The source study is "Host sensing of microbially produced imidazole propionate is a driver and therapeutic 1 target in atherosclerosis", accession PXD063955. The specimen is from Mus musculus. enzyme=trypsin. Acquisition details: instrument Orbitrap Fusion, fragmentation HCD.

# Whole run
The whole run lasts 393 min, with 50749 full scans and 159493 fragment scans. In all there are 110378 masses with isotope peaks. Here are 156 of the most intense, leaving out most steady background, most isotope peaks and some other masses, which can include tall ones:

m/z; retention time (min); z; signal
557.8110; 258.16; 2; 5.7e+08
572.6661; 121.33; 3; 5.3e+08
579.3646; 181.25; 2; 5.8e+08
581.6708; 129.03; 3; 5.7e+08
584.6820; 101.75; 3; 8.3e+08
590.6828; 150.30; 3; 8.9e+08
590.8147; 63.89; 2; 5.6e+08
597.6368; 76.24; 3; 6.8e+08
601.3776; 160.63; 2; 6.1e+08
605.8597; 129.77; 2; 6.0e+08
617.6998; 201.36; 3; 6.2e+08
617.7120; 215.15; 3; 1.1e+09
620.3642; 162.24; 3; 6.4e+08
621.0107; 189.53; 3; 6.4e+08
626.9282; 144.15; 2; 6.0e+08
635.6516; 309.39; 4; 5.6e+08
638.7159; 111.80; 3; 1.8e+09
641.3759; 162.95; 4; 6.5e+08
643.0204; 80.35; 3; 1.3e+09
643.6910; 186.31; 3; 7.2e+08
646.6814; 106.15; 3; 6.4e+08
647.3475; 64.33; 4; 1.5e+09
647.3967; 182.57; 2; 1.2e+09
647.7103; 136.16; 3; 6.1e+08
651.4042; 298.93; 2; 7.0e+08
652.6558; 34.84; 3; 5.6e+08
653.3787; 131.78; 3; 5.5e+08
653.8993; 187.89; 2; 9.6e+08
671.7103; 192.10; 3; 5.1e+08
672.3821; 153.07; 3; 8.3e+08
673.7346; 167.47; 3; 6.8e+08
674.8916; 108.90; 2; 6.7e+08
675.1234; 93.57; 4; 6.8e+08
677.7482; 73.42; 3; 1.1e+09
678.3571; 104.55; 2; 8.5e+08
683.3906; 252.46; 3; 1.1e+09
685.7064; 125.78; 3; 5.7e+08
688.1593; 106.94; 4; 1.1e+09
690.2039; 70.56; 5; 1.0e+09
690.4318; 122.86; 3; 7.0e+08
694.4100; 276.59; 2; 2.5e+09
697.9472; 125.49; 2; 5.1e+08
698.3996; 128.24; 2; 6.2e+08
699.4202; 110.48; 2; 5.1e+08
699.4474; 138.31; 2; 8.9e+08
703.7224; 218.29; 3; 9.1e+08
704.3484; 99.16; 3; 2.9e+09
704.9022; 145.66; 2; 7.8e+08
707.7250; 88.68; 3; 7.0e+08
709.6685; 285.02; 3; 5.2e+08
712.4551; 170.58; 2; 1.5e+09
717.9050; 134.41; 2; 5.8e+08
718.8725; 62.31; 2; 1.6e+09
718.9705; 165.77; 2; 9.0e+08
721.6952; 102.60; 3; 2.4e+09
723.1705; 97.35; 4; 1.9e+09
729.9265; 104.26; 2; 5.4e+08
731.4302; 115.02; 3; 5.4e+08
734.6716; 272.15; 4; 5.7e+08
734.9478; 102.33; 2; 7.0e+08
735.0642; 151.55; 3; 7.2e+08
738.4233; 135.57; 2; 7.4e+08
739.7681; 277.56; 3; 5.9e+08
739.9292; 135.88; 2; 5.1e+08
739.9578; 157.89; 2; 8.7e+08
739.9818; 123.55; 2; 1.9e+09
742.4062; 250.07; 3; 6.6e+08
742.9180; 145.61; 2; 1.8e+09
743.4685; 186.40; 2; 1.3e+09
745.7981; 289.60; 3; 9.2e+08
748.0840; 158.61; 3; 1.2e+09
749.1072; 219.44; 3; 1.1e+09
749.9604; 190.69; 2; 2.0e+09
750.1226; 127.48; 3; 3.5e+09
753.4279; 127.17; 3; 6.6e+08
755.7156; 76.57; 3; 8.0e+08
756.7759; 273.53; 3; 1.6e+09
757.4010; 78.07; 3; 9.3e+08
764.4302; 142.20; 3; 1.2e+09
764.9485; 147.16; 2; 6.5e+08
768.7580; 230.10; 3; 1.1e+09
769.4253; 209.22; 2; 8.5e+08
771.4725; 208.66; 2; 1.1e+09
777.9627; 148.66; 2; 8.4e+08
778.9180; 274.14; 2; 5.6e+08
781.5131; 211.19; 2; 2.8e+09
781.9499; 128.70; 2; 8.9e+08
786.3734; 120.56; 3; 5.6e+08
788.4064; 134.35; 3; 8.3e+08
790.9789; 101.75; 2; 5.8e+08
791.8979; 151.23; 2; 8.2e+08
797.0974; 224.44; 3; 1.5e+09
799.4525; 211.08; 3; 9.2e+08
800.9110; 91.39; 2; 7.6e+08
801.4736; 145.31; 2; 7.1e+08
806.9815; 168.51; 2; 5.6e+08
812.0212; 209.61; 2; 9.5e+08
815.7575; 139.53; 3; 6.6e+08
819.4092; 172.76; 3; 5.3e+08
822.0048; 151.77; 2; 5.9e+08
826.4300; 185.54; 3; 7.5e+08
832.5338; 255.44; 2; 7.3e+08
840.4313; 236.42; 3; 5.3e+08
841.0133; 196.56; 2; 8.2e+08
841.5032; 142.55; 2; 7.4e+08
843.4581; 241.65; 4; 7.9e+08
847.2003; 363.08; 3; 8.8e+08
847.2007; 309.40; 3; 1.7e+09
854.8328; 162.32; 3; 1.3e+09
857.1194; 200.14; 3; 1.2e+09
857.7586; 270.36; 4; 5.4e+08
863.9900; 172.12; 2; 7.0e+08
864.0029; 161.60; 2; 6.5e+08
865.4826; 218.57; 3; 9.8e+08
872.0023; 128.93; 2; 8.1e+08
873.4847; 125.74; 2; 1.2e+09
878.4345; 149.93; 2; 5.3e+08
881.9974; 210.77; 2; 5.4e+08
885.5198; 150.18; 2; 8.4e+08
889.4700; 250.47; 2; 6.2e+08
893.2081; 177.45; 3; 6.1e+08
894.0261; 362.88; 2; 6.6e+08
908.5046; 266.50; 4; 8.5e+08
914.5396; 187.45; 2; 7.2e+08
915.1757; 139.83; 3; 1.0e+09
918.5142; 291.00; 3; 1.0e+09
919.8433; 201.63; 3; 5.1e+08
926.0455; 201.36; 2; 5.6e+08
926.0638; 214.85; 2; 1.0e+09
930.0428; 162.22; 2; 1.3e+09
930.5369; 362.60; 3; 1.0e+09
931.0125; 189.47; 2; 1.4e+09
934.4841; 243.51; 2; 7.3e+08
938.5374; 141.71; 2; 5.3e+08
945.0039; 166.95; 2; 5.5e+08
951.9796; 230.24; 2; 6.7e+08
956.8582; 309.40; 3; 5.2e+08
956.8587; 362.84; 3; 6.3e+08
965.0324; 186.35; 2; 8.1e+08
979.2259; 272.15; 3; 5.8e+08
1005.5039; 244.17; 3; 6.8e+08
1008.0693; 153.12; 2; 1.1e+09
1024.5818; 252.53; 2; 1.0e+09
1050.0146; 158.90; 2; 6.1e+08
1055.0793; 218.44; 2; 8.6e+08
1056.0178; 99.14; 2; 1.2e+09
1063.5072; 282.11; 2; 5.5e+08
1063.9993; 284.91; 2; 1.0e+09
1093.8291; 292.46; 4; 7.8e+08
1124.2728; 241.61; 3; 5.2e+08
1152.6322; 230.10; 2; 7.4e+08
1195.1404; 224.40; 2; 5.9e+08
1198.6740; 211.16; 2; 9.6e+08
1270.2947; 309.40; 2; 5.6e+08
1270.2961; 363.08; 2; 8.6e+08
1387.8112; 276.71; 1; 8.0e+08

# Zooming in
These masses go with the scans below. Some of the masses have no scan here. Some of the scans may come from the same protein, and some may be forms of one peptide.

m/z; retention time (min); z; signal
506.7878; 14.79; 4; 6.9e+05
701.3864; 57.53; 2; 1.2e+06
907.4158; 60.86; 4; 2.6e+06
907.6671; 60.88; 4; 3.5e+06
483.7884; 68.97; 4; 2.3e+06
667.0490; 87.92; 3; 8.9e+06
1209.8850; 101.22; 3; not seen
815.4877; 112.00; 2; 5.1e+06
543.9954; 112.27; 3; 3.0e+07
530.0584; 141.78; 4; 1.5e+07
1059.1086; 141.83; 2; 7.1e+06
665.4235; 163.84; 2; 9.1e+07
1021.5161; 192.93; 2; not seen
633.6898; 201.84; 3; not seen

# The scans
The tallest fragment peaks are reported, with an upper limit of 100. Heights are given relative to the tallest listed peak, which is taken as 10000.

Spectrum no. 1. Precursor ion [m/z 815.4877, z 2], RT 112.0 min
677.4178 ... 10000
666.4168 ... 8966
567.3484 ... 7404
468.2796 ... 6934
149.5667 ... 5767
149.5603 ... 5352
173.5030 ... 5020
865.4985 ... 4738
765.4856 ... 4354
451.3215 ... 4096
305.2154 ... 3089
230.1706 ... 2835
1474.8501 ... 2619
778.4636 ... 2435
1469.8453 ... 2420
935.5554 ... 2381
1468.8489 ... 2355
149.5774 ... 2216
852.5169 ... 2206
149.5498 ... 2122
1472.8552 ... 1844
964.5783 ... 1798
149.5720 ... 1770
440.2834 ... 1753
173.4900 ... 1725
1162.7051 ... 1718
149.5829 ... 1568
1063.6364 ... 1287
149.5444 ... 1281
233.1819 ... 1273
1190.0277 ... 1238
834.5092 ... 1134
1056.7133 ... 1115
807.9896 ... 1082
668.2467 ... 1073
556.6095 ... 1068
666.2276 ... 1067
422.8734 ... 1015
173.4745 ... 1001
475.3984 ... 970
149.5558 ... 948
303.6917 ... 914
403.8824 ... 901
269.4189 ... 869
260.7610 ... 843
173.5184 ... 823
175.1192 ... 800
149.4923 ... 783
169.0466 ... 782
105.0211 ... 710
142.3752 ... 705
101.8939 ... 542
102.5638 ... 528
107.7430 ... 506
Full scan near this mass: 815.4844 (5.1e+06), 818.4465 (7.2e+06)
Ion assignments:
mz,ion
451.3215,y1 +K[TMTpro]
677.4178,y3 +PE
778.4636,y4 +T
865.4985,y5 +S
1063.6364,y7 +VV
1162.7051,y8 +V
468.2796,b1 +[TMTpro]-Y
567.3484,b2 +V
666.4168,b3 +V
765.4856,b4 +V
852.5169,b5 +S
834.5092,b5-18
935.5554,b6-18
440.2834,a1
305.2154,whole tag
Putative peptide: [TMTpro]-YVVVSTPEK[TMTpro]
Est. probability: 99%
Other contenders: -
From: Basigin (Bsg, P18572)

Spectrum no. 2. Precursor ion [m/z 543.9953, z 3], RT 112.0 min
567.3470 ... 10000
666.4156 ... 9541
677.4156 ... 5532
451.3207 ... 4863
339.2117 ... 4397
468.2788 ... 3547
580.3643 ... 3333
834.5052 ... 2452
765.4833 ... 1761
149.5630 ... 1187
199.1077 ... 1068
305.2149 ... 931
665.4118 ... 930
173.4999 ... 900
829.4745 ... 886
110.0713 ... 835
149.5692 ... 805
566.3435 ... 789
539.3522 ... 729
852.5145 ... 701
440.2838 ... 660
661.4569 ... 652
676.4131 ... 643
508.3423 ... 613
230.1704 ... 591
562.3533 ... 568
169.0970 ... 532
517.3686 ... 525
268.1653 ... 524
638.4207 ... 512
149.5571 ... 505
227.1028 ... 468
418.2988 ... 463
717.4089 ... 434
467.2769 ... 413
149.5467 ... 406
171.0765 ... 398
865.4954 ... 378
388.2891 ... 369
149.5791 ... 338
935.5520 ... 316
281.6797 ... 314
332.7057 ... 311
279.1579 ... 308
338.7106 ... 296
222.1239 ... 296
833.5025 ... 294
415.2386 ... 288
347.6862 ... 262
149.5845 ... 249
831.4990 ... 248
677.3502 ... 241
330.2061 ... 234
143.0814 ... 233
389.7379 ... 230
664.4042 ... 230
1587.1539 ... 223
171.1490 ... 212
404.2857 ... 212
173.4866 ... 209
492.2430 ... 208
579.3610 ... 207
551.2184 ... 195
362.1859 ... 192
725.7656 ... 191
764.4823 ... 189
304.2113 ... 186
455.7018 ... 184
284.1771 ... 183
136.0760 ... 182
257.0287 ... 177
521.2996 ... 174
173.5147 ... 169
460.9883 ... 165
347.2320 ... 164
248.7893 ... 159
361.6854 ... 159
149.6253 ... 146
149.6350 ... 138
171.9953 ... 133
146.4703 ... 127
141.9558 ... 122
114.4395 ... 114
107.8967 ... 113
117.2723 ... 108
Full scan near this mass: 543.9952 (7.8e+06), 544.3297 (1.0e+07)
The same neutral mass as scan 1, in a different charge state and at about the same time. The peaks in common include scan 1's b1, b2, b3, b4, b5, y1, y3 and y5.
Ion assignments:
mz,ion
451.3207,y1 +K[TMTpro]
580.3643,y2 +E
677.4156,y3 +P
339.2117,y3^2
389.7379,y4^2 +T
865.4954,y5 +S
468.2788,b1 +[TMTpro]-Y
567.3470,b2 +V
666.4156,b3 +V
765.4833,b4 +V
852.5145,b5 +S
562.3533,y2-18
281.6797,y2-18^2
330.2061,y3-18^2
834.5052,b5-18
935.5520,b6-18
440.2838,a1
539.3522,a2
638.4207,a3
199.1077,int. TP
227.1028,int. PE
136.0760,imm(Y)
305.2149,whole tag
Putative peptide: [TMTpro]-YVVVSTPEK[TMTpro]
Est. probability: 99%
Other contenders: -
From: Basigin (Bsg, P18572)

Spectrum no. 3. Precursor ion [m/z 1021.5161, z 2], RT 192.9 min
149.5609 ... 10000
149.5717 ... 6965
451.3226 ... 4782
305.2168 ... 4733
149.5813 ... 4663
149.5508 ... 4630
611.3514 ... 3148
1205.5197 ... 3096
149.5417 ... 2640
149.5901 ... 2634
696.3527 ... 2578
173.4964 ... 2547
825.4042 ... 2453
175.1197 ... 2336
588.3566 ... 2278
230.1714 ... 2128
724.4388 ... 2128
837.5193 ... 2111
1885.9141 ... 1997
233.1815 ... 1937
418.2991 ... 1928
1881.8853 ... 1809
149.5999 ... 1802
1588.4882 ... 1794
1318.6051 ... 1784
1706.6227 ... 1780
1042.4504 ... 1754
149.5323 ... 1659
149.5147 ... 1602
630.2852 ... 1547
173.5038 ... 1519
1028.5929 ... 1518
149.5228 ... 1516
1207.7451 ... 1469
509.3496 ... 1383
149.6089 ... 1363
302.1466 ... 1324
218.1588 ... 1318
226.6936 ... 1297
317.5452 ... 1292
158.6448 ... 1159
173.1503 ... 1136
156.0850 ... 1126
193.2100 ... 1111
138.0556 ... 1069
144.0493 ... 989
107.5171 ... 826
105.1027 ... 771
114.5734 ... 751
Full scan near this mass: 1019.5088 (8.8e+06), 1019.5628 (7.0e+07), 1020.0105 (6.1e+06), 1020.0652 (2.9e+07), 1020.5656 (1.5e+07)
Ion assignments:
mz,ion
451.3226,y1 +K[TMTpro]
611.3514,y2 +C[Carbamidomethyl]
724.4388,y3 +L
837.5193,y4 +L
696.3527,b3 +[TMTpro]-DFE
825.4042,b4 +E
1042.4504,b6 +GC[Carbamidomethyl]
1205.5197,b7 +Y
1318.6051,b8 +L
305.2168,whole tag
Putative peptide: [TMTpro]-DFEEGC[Carbamidomethyl]YLLC[Carbamidomethyl]K[TMTpro]
Est. probability: 99%
Other contenders: -
From: Dihydroxyacetone phosphate acyltransferase (Gnpat, P98192)

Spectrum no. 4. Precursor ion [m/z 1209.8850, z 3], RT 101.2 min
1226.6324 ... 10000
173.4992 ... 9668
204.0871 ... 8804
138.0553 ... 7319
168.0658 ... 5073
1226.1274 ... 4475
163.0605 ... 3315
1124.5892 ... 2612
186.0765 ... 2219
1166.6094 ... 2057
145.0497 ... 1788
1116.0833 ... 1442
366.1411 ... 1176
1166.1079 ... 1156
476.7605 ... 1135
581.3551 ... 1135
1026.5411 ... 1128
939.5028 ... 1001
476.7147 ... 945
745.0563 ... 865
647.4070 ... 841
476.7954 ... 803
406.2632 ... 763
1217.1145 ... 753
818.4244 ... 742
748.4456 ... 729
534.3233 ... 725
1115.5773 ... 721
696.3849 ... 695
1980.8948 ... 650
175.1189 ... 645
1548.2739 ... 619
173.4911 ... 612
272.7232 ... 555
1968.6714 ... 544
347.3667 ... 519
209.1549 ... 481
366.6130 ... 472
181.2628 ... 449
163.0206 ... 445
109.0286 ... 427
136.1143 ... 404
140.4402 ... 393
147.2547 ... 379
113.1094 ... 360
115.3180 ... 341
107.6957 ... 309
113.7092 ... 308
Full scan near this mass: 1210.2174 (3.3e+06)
Ion assignments:
mz,ion
175.1189,y1 +R
581.3551,y5
696.3849,y6 +D
939.5028,y9 +SGV
1026.5411,y10 +S
406.2632,b1 +[TMTpro]-T
534.3233,b2 +Q
647.4070,b3 +L
748.4456,b4 +T
138.0553,oxonium HexNAc fragment
168.0658,oxonium HexNAc-2H2O
186.0765,oxonium HexNAc-H2O
204.0871,oxonium HexNAc
366.1411,oxonium HexHexNAc
1124.5892,Y0^2
1226.1274,Y1^2
1226.6324,Y1^2+i
Putative peptide: [TMTpro]-TQLTC[Carbamidomethyl]SLN[Glycan:HexNAc2Hex6]SSGVDIVGHR via the M+1 peak
Est. probability: 90%
Other contenders: -
From: Basigin (Bsg, P18572)

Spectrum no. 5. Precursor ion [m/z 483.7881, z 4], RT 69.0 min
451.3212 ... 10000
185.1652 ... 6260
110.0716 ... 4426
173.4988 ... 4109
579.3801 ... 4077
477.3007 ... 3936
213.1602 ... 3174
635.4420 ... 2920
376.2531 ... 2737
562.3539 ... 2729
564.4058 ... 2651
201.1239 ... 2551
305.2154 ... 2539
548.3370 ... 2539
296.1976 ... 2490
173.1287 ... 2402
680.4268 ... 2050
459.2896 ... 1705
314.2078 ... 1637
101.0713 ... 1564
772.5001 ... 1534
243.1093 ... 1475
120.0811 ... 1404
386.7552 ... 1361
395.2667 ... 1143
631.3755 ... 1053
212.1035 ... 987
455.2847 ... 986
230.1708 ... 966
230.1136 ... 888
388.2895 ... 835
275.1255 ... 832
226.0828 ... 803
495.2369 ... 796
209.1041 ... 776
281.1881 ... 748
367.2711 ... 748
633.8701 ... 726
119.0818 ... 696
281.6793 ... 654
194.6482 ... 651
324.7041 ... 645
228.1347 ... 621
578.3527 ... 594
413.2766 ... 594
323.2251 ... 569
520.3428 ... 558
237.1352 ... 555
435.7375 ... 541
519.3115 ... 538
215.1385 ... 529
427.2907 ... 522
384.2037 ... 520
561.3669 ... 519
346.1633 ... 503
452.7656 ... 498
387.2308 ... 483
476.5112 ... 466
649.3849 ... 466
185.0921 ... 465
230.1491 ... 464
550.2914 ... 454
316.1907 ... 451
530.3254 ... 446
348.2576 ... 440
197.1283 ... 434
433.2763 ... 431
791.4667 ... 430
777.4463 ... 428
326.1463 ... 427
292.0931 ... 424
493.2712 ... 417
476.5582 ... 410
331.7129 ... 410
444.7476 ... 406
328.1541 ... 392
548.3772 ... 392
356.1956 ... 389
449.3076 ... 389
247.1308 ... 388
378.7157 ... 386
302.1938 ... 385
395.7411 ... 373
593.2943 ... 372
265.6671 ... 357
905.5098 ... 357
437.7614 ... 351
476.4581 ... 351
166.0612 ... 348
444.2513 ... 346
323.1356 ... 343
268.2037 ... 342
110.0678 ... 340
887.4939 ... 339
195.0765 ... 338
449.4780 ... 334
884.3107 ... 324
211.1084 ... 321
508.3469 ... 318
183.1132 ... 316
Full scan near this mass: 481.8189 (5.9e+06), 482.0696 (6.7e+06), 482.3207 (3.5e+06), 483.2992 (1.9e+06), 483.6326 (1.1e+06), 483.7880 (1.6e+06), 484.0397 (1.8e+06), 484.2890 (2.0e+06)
Ion assignments:
mz,ion
451.3212,y1 +K[TMTpro]
564.4058,y2 +L
635.4420,y3 +A
772.5001,y4 +H
386.7552,y4^2
455.2847,y5^2 +H
578.3527,y7^2 +FV
376.2531,b1 +[TMTpro]-A
477.3007,b2 +T
548.3370,b3 +A
649.3849,b4 +T
777.4463,b5 +Q
633.8701,y8-17^2
459.2896,b2-18
530.3254,b3-18
631.3755,b4-18
348.2576,a1
449.3076,a2
520.3428,a3
346.1633,int. HHA
384.2037,int. FVH
101.0713,imm(Q)
110.0716,imm(H)
120.0811,imm(F)
305.2154,whole tag
Putative peptide: [TMTpro]-ATATQFVHHALK[TMTpro]
Est. probability: 99%
Other contenders: -
From: Ras GTPase-activating protein 1 (Rasa1, E9PYG6)

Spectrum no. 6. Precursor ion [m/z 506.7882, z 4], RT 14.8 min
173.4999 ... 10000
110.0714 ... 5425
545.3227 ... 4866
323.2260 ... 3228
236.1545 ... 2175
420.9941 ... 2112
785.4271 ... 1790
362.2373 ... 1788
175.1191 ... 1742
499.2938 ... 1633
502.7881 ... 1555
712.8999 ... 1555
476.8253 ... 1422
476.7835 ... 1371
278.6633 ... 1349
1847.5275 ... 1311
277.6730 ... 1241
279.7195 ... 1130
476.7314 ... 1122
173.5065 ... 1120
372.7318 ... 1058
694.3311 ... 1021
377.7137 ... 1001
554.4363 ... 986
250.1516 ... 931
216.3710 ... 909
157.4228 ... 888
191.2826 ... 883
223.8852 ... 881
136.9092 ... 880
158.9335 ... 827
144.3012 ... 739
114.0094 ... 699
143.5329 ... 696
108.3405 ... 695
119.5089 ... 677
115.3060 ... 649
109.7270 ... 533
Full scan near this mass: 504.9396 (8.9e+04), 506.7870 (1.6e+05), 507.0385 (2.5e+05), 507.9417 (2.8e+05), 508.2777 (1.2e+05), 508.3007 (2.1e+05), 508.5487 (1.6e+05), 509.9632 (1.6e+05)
Ion assignments: -
Putative peptide: no confident match

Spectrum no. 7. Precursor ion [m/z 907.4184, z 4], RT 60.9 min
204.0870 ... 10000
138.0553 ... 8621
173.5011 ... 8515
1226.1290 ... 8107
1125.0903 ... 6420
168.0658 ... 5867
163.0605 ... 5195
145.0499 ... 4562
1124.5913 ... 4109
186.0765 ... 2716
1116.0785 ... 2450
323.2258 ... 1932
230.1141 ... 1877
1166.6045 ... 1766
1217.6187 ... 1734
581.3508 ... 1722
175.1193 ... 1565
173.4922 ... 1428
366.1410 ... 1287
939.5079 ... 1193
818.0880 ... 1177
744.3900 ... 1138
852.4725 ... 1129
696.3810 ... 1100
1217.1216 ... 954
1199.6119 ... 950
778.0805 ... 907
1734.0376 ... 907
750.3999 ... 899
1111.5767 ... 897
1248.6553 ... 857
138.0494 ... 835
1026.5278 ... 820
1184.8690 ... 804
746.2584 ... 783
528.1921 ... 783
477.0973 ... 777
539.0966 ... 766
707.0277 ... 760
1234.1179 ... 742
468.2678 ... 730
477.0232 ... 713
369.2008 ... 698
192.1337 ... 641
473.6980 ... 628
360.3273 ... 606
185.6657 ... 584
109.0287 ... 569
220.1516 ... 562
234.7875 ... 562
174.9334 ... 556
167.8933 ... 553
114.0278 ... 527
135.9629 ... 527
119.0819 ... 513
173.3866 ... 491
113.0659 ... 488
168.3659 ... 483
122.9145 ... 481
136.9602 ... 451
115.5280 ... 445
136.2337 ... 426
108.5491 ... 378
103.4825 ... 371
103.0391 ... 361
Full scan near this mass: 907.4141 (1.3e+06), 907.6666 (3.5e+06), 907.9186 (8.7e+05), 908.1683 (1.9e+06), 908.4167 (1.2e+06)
Ion assignments:
mz,ion
175.1193,y1 +R
369.2008,y3 +GH
468.2678,y4 +V
581.3508,y5 +I
696.3810,y6 +D
852.4725,y8 +GV
939.5079,y9 +S
1026.5278,y10 +S
138.0553,oxonium HexNAc fragment
168.0658,oxonium HexNAc-2H2O
186.0765,oxonium HexNAc-H2O
204.0870,oxonium HexNAc
366.1410,oxonium HexHexNAc
528.1921,oxonium Hex2HexNAc
1124.5913,Y0^2
1226.1290,Y1^2
1125.0903,Y0^2+i
Putative peptide: [TMTpro]-TQLTC[Carbamidomethyl]SLN[Glycan:HexNAc2Hex6]SSGVDIVGHR
Est. probability: 90%
Other contenders: -
From: Basigin (Bsg, P18572)

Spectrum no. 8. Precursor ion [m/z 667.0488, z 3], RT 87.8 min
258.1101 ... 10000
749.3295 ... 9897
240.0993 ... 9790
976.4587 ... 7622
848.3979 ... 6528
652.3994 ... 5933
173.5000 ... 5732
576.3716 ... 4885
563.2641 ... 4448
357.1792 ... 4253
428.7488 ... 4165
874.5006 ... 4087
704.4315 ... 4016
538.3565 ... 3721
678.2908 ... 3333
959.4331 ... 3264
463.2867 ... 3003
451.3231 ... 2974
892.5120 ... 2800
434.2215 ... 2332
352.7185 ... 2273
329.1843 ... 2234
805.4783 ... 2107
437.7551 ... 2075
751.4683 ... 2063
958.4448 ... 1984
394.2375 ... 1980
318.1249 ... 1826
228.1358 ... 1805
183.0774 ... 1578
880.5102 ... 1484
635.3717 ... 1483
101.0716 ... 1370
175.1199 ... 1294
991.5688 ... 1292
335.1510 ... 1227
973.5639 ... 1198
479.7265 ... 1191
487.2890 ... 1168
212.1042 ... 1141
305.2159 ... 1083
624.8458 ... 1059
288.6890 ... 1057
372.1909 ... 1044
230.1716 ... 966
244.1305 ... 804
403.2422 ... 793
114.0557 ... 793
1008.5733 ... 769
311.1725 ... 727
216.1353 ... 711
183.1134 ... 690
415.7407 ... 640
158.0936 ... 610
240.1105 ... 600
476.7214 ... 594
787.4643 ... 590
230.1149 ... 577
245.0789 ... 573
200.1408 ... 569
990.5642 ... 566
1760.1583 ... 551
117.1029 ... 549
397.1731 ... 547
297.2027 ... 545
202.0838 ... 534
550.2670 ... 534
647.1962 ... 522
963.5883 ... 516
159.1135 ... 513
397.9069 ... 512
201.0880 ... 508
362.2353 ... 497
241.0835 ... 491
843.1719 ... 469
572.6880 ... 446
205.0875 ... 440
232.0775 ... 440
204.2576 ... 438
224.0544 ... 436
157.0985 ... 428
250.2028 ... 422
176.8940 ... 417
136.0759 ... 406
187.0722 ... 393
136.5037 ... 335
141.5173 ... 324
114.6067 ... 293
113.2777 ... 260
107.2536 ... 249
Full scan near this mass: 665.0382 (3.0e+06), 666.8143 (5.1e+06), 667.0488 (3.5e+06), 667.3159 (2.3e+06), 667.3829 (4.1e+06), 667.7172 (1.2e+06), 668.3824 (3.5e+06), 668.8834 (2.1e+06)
Ion assignments:
mz,ion
451.3231,y1 +K[TMTpro]
538.3565,y2 +S
652.3994,y3 +N
751.4683,y4 +V
880.5102,y5 +E
1008.5733,y6 +Q
362.2353,b1 +[TMTpro]-G
463.2867,b2 +T
576.3716,b3 +I
704.4315,b4 +Q
805.4783,b5 +T
892.5120,b6 +S
635.3717,y3-17
990.5642,y6-18
787.4643,b5-18
874.5006,b6-18
973.5639,b7-18
357.1792,int. VQE
101.0716,imm(Q)
305.2159,whole tag
Putative peptide: [TMTpro]-GTIQTSVQEVNSK[TMTpro]
Est. probability: 99%
Other contenders: -
From: Basigin (Bsg, P18572)

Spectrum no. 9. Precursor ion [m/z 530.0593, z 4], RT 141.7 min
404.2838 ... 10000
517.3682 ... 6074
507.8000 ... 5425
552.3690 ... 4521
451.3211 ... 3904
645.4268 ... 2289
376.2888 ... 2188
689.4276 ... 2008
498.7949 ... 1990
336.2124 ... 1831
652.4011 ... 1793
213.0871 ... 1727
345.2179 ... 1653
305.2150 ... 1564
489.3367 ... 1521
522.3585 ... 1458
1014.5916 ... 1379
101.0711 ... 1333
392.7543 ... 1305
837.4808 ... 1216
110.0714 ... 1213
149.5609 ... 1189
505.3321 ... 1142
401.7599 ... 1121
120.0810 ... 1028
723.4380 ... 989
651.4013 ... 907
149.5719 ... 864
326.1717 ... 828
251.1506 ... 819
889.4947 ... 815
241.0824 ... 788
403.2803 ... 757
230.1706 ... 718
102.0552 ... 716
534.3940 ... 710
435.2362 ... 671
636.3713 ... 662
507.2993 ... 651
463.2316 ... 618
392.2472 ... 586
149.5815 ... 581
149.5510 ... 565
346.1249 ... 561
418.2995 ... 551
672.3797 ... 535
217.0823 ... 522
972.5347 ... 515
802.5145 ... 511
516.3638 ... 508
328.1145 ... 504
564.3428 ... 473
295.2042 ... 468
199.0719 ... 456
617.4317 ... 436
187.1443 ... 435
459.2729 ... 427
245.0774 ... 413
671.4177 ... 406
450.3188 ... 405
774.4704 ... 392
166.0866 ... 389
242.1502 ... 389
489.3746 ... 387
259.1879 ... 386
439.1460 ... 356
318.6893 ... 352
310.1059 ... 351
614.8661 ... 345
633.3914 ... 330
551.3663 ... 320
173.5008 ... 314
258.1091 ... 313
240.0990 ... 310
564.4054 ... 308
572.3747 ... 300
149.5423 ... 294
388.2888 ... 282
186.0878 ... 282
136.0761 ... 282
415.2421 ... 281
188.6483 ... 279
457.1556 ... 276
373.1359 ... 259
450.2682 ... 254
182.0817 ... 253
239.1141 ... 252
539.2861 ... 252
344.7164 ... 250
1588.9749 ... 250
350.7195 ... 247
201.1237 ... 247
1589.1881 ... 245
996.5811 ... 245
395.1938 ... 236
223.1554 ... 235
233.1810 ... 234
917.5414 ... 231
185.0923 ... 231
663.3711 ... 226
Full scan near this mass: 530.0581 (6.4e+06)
Ion assignments:
mz,ion
451.3211,y1 +K[TMTpro]
552.3690,y2 +T
689.4276,y3 +H
345.2179,y3^2
802.5145,y4 +L
401.7599,y4^2
917.5414,y5 +D
459.2729,y5^2
1014.5916,y6 +P
507.8000,y6^2
564.3428,y7^2 +L
614.8661,y8^2 +T
672.3797,y9^2 +D
404.2838,b1 +[TMTpro]-V
517.3682,b2 +L
645.4268,b3 +Q
774.4704,b4 +E
889.4947,b5 +D
671.4177,y3-18
336.2124,y3-18^2
392.7543,y4-18^2
450.2682,y5-18^2
996.5811,y6-18
498.7949,y6-18^2
663.3711,y9-18^2
972.5347,b6-18
376.2888,a1
489.3746,a2
617.4317,a3
185.0923,int. PD-28
199.0719,int. DT-18
213.0871,int. PD
217.0823,int. DT
223.1554,int. LH-28
239.1141,int. HT
240.0990,int. QE-18
242.1502,int. LQ
245.0774,int. ED
251.1506,int. LH
258.1091,int. QE
326.1717,int. LPD
328.1145,int. EDT-18
346.1249,int. EDT
373.1359,int. QED
463.2316,int. PDLH
101.0711,imm(Q)
102.0552,imm(E)
110.0714,imm(H)
305.2150,whole tag
Putative peptide: [TMTpro]-VLQEDTLPDLHTK[TMTpro]
Est. probability: 99%
Other contenders: -
From: Basigin (Bsg, P18572)

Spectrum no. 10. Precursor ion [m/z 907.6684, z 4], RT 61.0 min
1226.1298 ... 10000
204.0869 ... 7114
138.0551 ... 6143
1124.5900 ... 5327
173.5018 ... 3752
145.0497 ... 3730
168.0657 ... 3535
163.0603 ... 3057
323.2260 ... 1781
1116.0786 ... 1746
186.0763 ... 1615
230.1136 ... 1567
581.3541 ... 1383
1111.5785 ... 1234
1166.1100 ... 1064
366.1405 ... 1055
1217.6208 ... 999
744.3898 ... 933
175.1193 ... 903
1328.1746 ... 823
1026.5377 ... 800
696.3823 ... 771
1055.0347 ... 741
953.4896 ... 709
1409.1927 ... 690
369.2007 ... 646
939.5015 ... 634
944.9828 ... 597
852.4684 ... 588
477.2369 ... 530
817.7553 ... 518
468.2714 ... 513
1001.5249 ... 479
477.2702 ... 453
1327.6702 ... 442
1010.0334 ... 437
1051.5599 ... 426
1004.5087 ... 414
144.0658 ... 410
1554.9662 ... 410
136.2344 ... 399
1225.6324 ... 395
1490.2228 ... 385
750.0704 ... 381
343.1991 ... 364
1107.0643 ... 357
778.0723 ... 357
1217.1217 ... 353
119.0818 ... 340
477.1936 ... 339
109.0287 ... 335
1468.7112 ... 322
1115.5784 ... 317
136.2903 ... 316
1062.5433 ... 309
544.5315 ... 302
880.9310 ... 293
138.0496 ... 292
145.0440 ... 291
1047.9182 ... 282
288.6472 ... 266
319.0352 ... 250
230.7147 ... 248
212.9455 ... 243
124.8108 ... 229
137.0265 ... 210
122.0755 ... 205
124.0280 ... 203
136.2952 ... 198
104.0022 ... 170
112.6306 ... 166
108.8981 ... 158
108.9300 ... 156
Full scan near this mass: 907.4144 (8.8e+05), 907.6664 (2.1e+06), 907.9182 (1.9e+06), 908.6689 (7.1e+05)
Ion assignments:
mz,ion
175.1193,y1 +R
369.2007,y3 +GH
468.2714,y4 +V
581.3541,y5 +I
696.3823,y6 +D
852.4684,y8 +GV
939.5015,y9 +S
1026.5377,y10 +S
138.0551,oxonium HexNAc fragment
144.0658,oxonium HexNAc fragment
168.0657,oxonium HexNAc-2H2O
186.0763,oxonium HexNAc-H2O
204.0869,oxonium HexNAc
366.1405,oxonium HexHexNAc
750.0704,Y0^3
817.7553,Y1^3
1124.5900,Y0^2
1226.1298,Y1^2
1327.6702,Y2^2
343.1991,int. QLT
1328.1746,Y2^2+i
Putative peptide: [TMTpro]-TQLTC[Carbamidomethyl]SLN[Glycan:HexNAc2Hex6]SSGVDIVGHR via the M+1 peak
Est. probability: 90%
Other contenders: -
From: Basigin (Bsg, P18572)

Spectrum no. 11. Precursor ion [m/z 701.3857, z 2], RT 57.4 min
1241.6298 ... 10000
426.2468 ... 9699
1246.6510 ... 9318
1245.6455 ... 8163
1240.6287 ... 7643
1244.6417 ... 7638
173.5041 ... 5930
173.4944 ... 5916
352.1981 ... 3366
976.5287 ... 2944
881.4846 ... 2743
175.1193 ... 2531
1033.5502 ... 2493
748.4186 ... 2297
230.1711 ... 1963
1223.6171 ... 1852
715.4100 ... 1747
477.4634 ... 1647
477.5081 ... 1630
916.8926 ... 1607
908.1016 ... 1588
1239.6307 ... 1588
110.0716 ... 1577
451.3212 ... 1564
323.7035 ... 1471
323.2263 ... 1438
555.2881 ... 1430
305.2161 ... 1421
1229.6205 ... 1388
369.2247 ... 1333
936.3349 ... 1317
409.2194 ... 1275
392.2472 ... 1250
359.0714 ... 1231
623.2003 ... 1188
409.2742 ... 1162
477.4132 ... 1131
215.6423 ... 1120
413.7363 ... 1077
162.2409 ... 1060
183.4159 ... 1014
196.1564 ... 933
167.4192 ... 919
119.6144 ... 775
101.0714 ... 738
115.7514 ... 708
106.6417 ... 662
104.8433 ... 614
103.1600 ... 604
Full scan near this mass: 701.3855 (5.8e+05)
Ion assignments:
mz,ion
175.1193,y1 +R
369.2247,y3 +PP
426.2468,y4 +G
555.2881,y5 +E
881.4846,y8 +INV
392.2472,b1 +[TMTpro]-S
748.4186,b4 +EIN
976.5287,b6 +VE
1033.5502,b7 +G
352.1981,y3-17
409.2194,y4-17
305.2161,whole tag
Putative peptide: [TMTpro]-SEINVEGPPR
Est. probability: 99%
Other contenders: -
From: Basigin (Bsg, P18572)

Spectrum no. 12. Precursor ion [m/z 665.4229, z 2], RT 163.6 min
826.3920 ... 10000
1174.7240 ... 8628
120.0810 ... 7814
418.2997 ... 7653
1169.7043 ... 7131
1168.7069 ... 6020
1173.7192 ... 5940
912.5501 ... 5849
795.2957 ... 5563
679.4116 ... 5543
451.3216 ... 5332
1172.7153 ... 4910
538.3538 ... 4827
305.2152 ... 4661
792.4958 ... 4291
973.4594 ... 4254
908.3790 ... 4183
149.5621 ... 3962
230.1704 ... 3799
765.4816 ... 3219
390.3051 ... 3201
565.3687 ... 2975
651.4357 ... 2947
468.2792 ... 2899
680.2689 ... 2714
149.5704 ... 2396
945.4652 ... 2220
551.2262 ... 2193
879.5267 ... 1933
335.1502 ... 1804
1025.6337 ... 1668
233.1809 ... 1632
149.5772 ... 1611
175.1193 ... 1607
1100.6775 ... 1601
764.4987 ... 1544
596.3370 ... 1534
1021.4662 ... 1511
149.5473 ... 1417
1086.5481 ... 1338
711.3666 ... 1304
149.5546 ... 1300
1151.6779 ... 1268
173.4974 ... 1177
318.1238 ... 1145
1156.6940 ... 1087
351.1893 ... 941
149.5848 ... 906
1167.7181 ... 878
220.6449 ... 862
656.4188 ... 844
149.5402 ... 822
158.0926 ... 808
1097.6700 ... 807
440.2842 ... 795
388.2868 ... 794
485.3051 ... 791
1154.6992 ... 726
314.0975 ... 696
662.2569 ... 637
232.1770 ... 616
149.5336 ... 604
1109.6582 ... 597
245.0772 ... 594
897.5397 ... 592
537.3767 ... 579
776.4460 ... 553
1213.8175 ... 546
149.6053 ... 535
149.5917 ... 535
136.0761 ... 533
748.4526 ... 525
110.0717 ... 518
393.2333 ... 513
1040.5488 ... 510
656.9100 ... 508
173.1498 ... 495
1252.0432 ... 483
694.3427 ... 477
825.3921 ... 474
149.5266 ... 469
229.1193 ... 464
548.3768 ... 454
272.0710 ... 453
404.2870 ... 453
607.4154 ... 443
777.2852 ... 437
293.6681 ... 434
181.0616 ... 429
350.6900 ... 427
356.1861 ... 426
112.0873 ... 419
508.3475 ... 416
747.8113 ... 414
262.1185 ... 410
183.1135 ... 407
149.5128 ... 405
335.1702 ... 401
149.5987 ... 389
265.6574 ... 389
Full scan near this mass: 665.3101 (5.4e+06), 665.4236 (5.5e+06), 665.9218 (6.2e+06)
Ion assignments: -
Putative peptide: unassigned

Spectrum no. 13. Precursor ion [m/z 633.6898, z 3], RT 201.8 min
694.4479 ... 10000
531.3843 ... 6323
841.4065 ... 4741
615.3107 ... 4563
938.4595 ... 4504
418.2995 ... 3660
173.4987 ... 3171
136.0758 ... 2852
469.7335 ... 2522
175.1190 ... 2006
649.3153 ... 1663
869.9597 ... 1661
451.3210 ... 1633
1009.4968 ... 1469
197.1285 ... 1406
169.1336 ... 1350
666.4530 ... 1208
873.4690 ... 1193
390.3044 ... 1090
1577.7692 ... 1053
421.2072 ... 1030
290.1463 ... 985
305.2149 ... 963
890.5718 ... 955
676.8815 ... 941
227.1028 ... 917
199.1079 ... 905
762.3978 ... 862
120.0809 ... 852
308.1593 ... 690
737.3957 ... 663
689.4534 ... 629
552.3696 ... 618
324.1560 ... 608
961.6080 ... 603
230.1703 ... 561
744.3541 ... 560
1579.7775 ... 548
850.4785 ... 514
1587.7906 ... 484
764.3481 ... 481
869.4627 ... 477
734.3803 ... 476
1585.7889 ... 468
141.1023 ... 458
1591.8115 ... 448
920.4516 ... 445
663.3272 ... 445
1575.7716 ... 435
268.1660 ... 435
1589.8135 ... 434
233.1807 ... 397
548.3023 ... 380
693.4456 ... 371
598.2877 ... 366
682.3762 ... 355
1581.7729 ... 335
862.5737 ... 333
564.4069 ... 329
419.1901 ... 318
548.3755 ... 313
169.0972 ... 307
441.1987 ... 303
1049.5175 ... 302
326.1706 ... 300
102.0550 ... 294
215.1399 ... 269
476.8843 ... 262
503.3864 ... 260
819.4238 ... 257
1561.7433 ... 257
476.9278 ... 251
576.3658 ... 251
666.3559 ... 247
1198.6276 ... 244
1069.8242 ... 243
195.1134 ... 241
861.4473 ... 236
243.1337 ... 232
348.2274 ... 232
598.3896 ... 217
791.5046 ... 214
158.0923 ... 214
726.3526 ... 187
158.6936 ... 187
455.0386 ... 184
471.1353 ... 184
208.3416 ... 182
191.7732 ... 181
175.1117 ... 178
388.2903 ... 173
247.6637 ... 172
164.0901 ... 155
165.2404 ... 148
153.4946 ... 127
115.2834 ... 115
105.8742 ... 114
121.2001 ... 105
Ion assignments:
mz,ion
175.1190,y1 +R
290.1463,y2 +D
419.1901,y3 +E
615.3107,y5 +PV
308.1593,y5^2
744.3541,y6 +E
841.4065,y7 +P
421.2072,y7^2
938.4595,y8 +P
469.7335,y8^2
1009.4968,y9 +A
418.2995,b1 +[TMTpro]-L
531.3843,b2 +L
694.4479,b3 +Y
791.5046,b4 +P
890.5718,b5 +V
961.6080,b6 +A
158.0923,y1-17
598.2877,y5-17
920.4516,y8-18
390.3044,a1
503.3864,a2
666.4530,a3
862.5737,a5
141.1023,int. AP-28
169.0972,int. AP
169.1336,int. PV-28
195.1134,int. PP
197.1285,int. PV
199.1079,int. PE-28
227.1028,int. PE
268.1660,int. PVA
324.1560,int. PPE
326.1706,int. EPV
441.1987,int. PVED
102.0550,imm(E)
136.0758,imm(Y)
305.2149,whole tag
Putative peptide: [TMTpro]-LLYPVAPPEPVEDR
Est. probability: 99%
Other contenders: -
From: Ras GTPase-activating protein 1 (Rasa1, E9PYG6)
Apparently also in the isolation window: [TMTpro]-GGDDLGTEIANTLYR, charge 3, m/z 633.66; its peaks: b4 649.3153, y5 666.3559, y6 737.3957, b5 762.3978, b6 819.4238, y7 850.4785

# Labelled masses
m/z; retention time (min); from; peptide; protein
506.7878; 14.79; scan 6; unknown; -
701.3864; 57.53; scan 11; [TMTpro]-SEINVEGPPR; Bsg
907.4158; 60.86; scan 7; [TMTpro]-TQLTC[Carbamidomethyl]SLN[Glycan:HexNAc2Hex6]SSGVDIVGHR; Bsg
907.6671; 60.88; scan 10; [TMTpro]-TQLTC[Carbamidomethyl]SLN[Glycan:HexNAc2Hex6]SSGVDIVGHR via the M+1 peak; Bsg
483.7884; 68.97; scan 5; [TMTpro]-ATATQFVHHALK[TMTpro]; Rasa1
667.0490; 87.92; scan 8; [TMTpro]-GTIQTSVQEVNSK[TMTpro]; Bsg
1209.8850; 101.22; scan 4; [TMTpro]-TQLTC[Carbamidomethyl]SLN[Glycan:HexNAc2Hex6]SSGVDIVGHR via the M+1 peak; Bsg
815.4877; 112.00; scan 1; [TMTpro]-YVVVSTPEK[TMTpro]; Bsg
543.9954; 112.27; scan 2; [TMTpro]-YVVVSTPEK[TMTpro]; Bsg
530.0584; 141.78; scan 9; [TMTpro]-VLQEDTLPDLHTK[TMTpro]; Bsg
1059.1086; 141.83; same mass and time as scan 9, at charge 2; [TMTpro]-VLQEDTLPDLHTK[TMTpro]; Bsg
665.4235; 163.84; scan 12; unknown; -
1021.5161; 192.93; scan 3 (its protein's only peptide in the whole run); [TMTpro]-DFEEGC[Carbamidomethyl]YLLC[Carbamidomethyl]K[TMTpro]; Gnpat (rests on one peptide)
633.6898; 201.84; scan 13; [TMTpro]-LLYPVAPPEPVEDR; Rasa1

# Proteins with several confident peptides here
- Scans 1, 2, 4, 7, 8, 9, 10 and 11: 5 peptides of Basigin (Bsg, P18572). These scans cover residues 140-170, 177-189, 213-222 and 278-286 of its 389 residues.
- Scans 5 and 13: 2 peptides of Ras GTPase-activating protein 1 (Rasa1, E9PYG6). These scans cover residues 259-272 and 795-806 of its 1038 residues.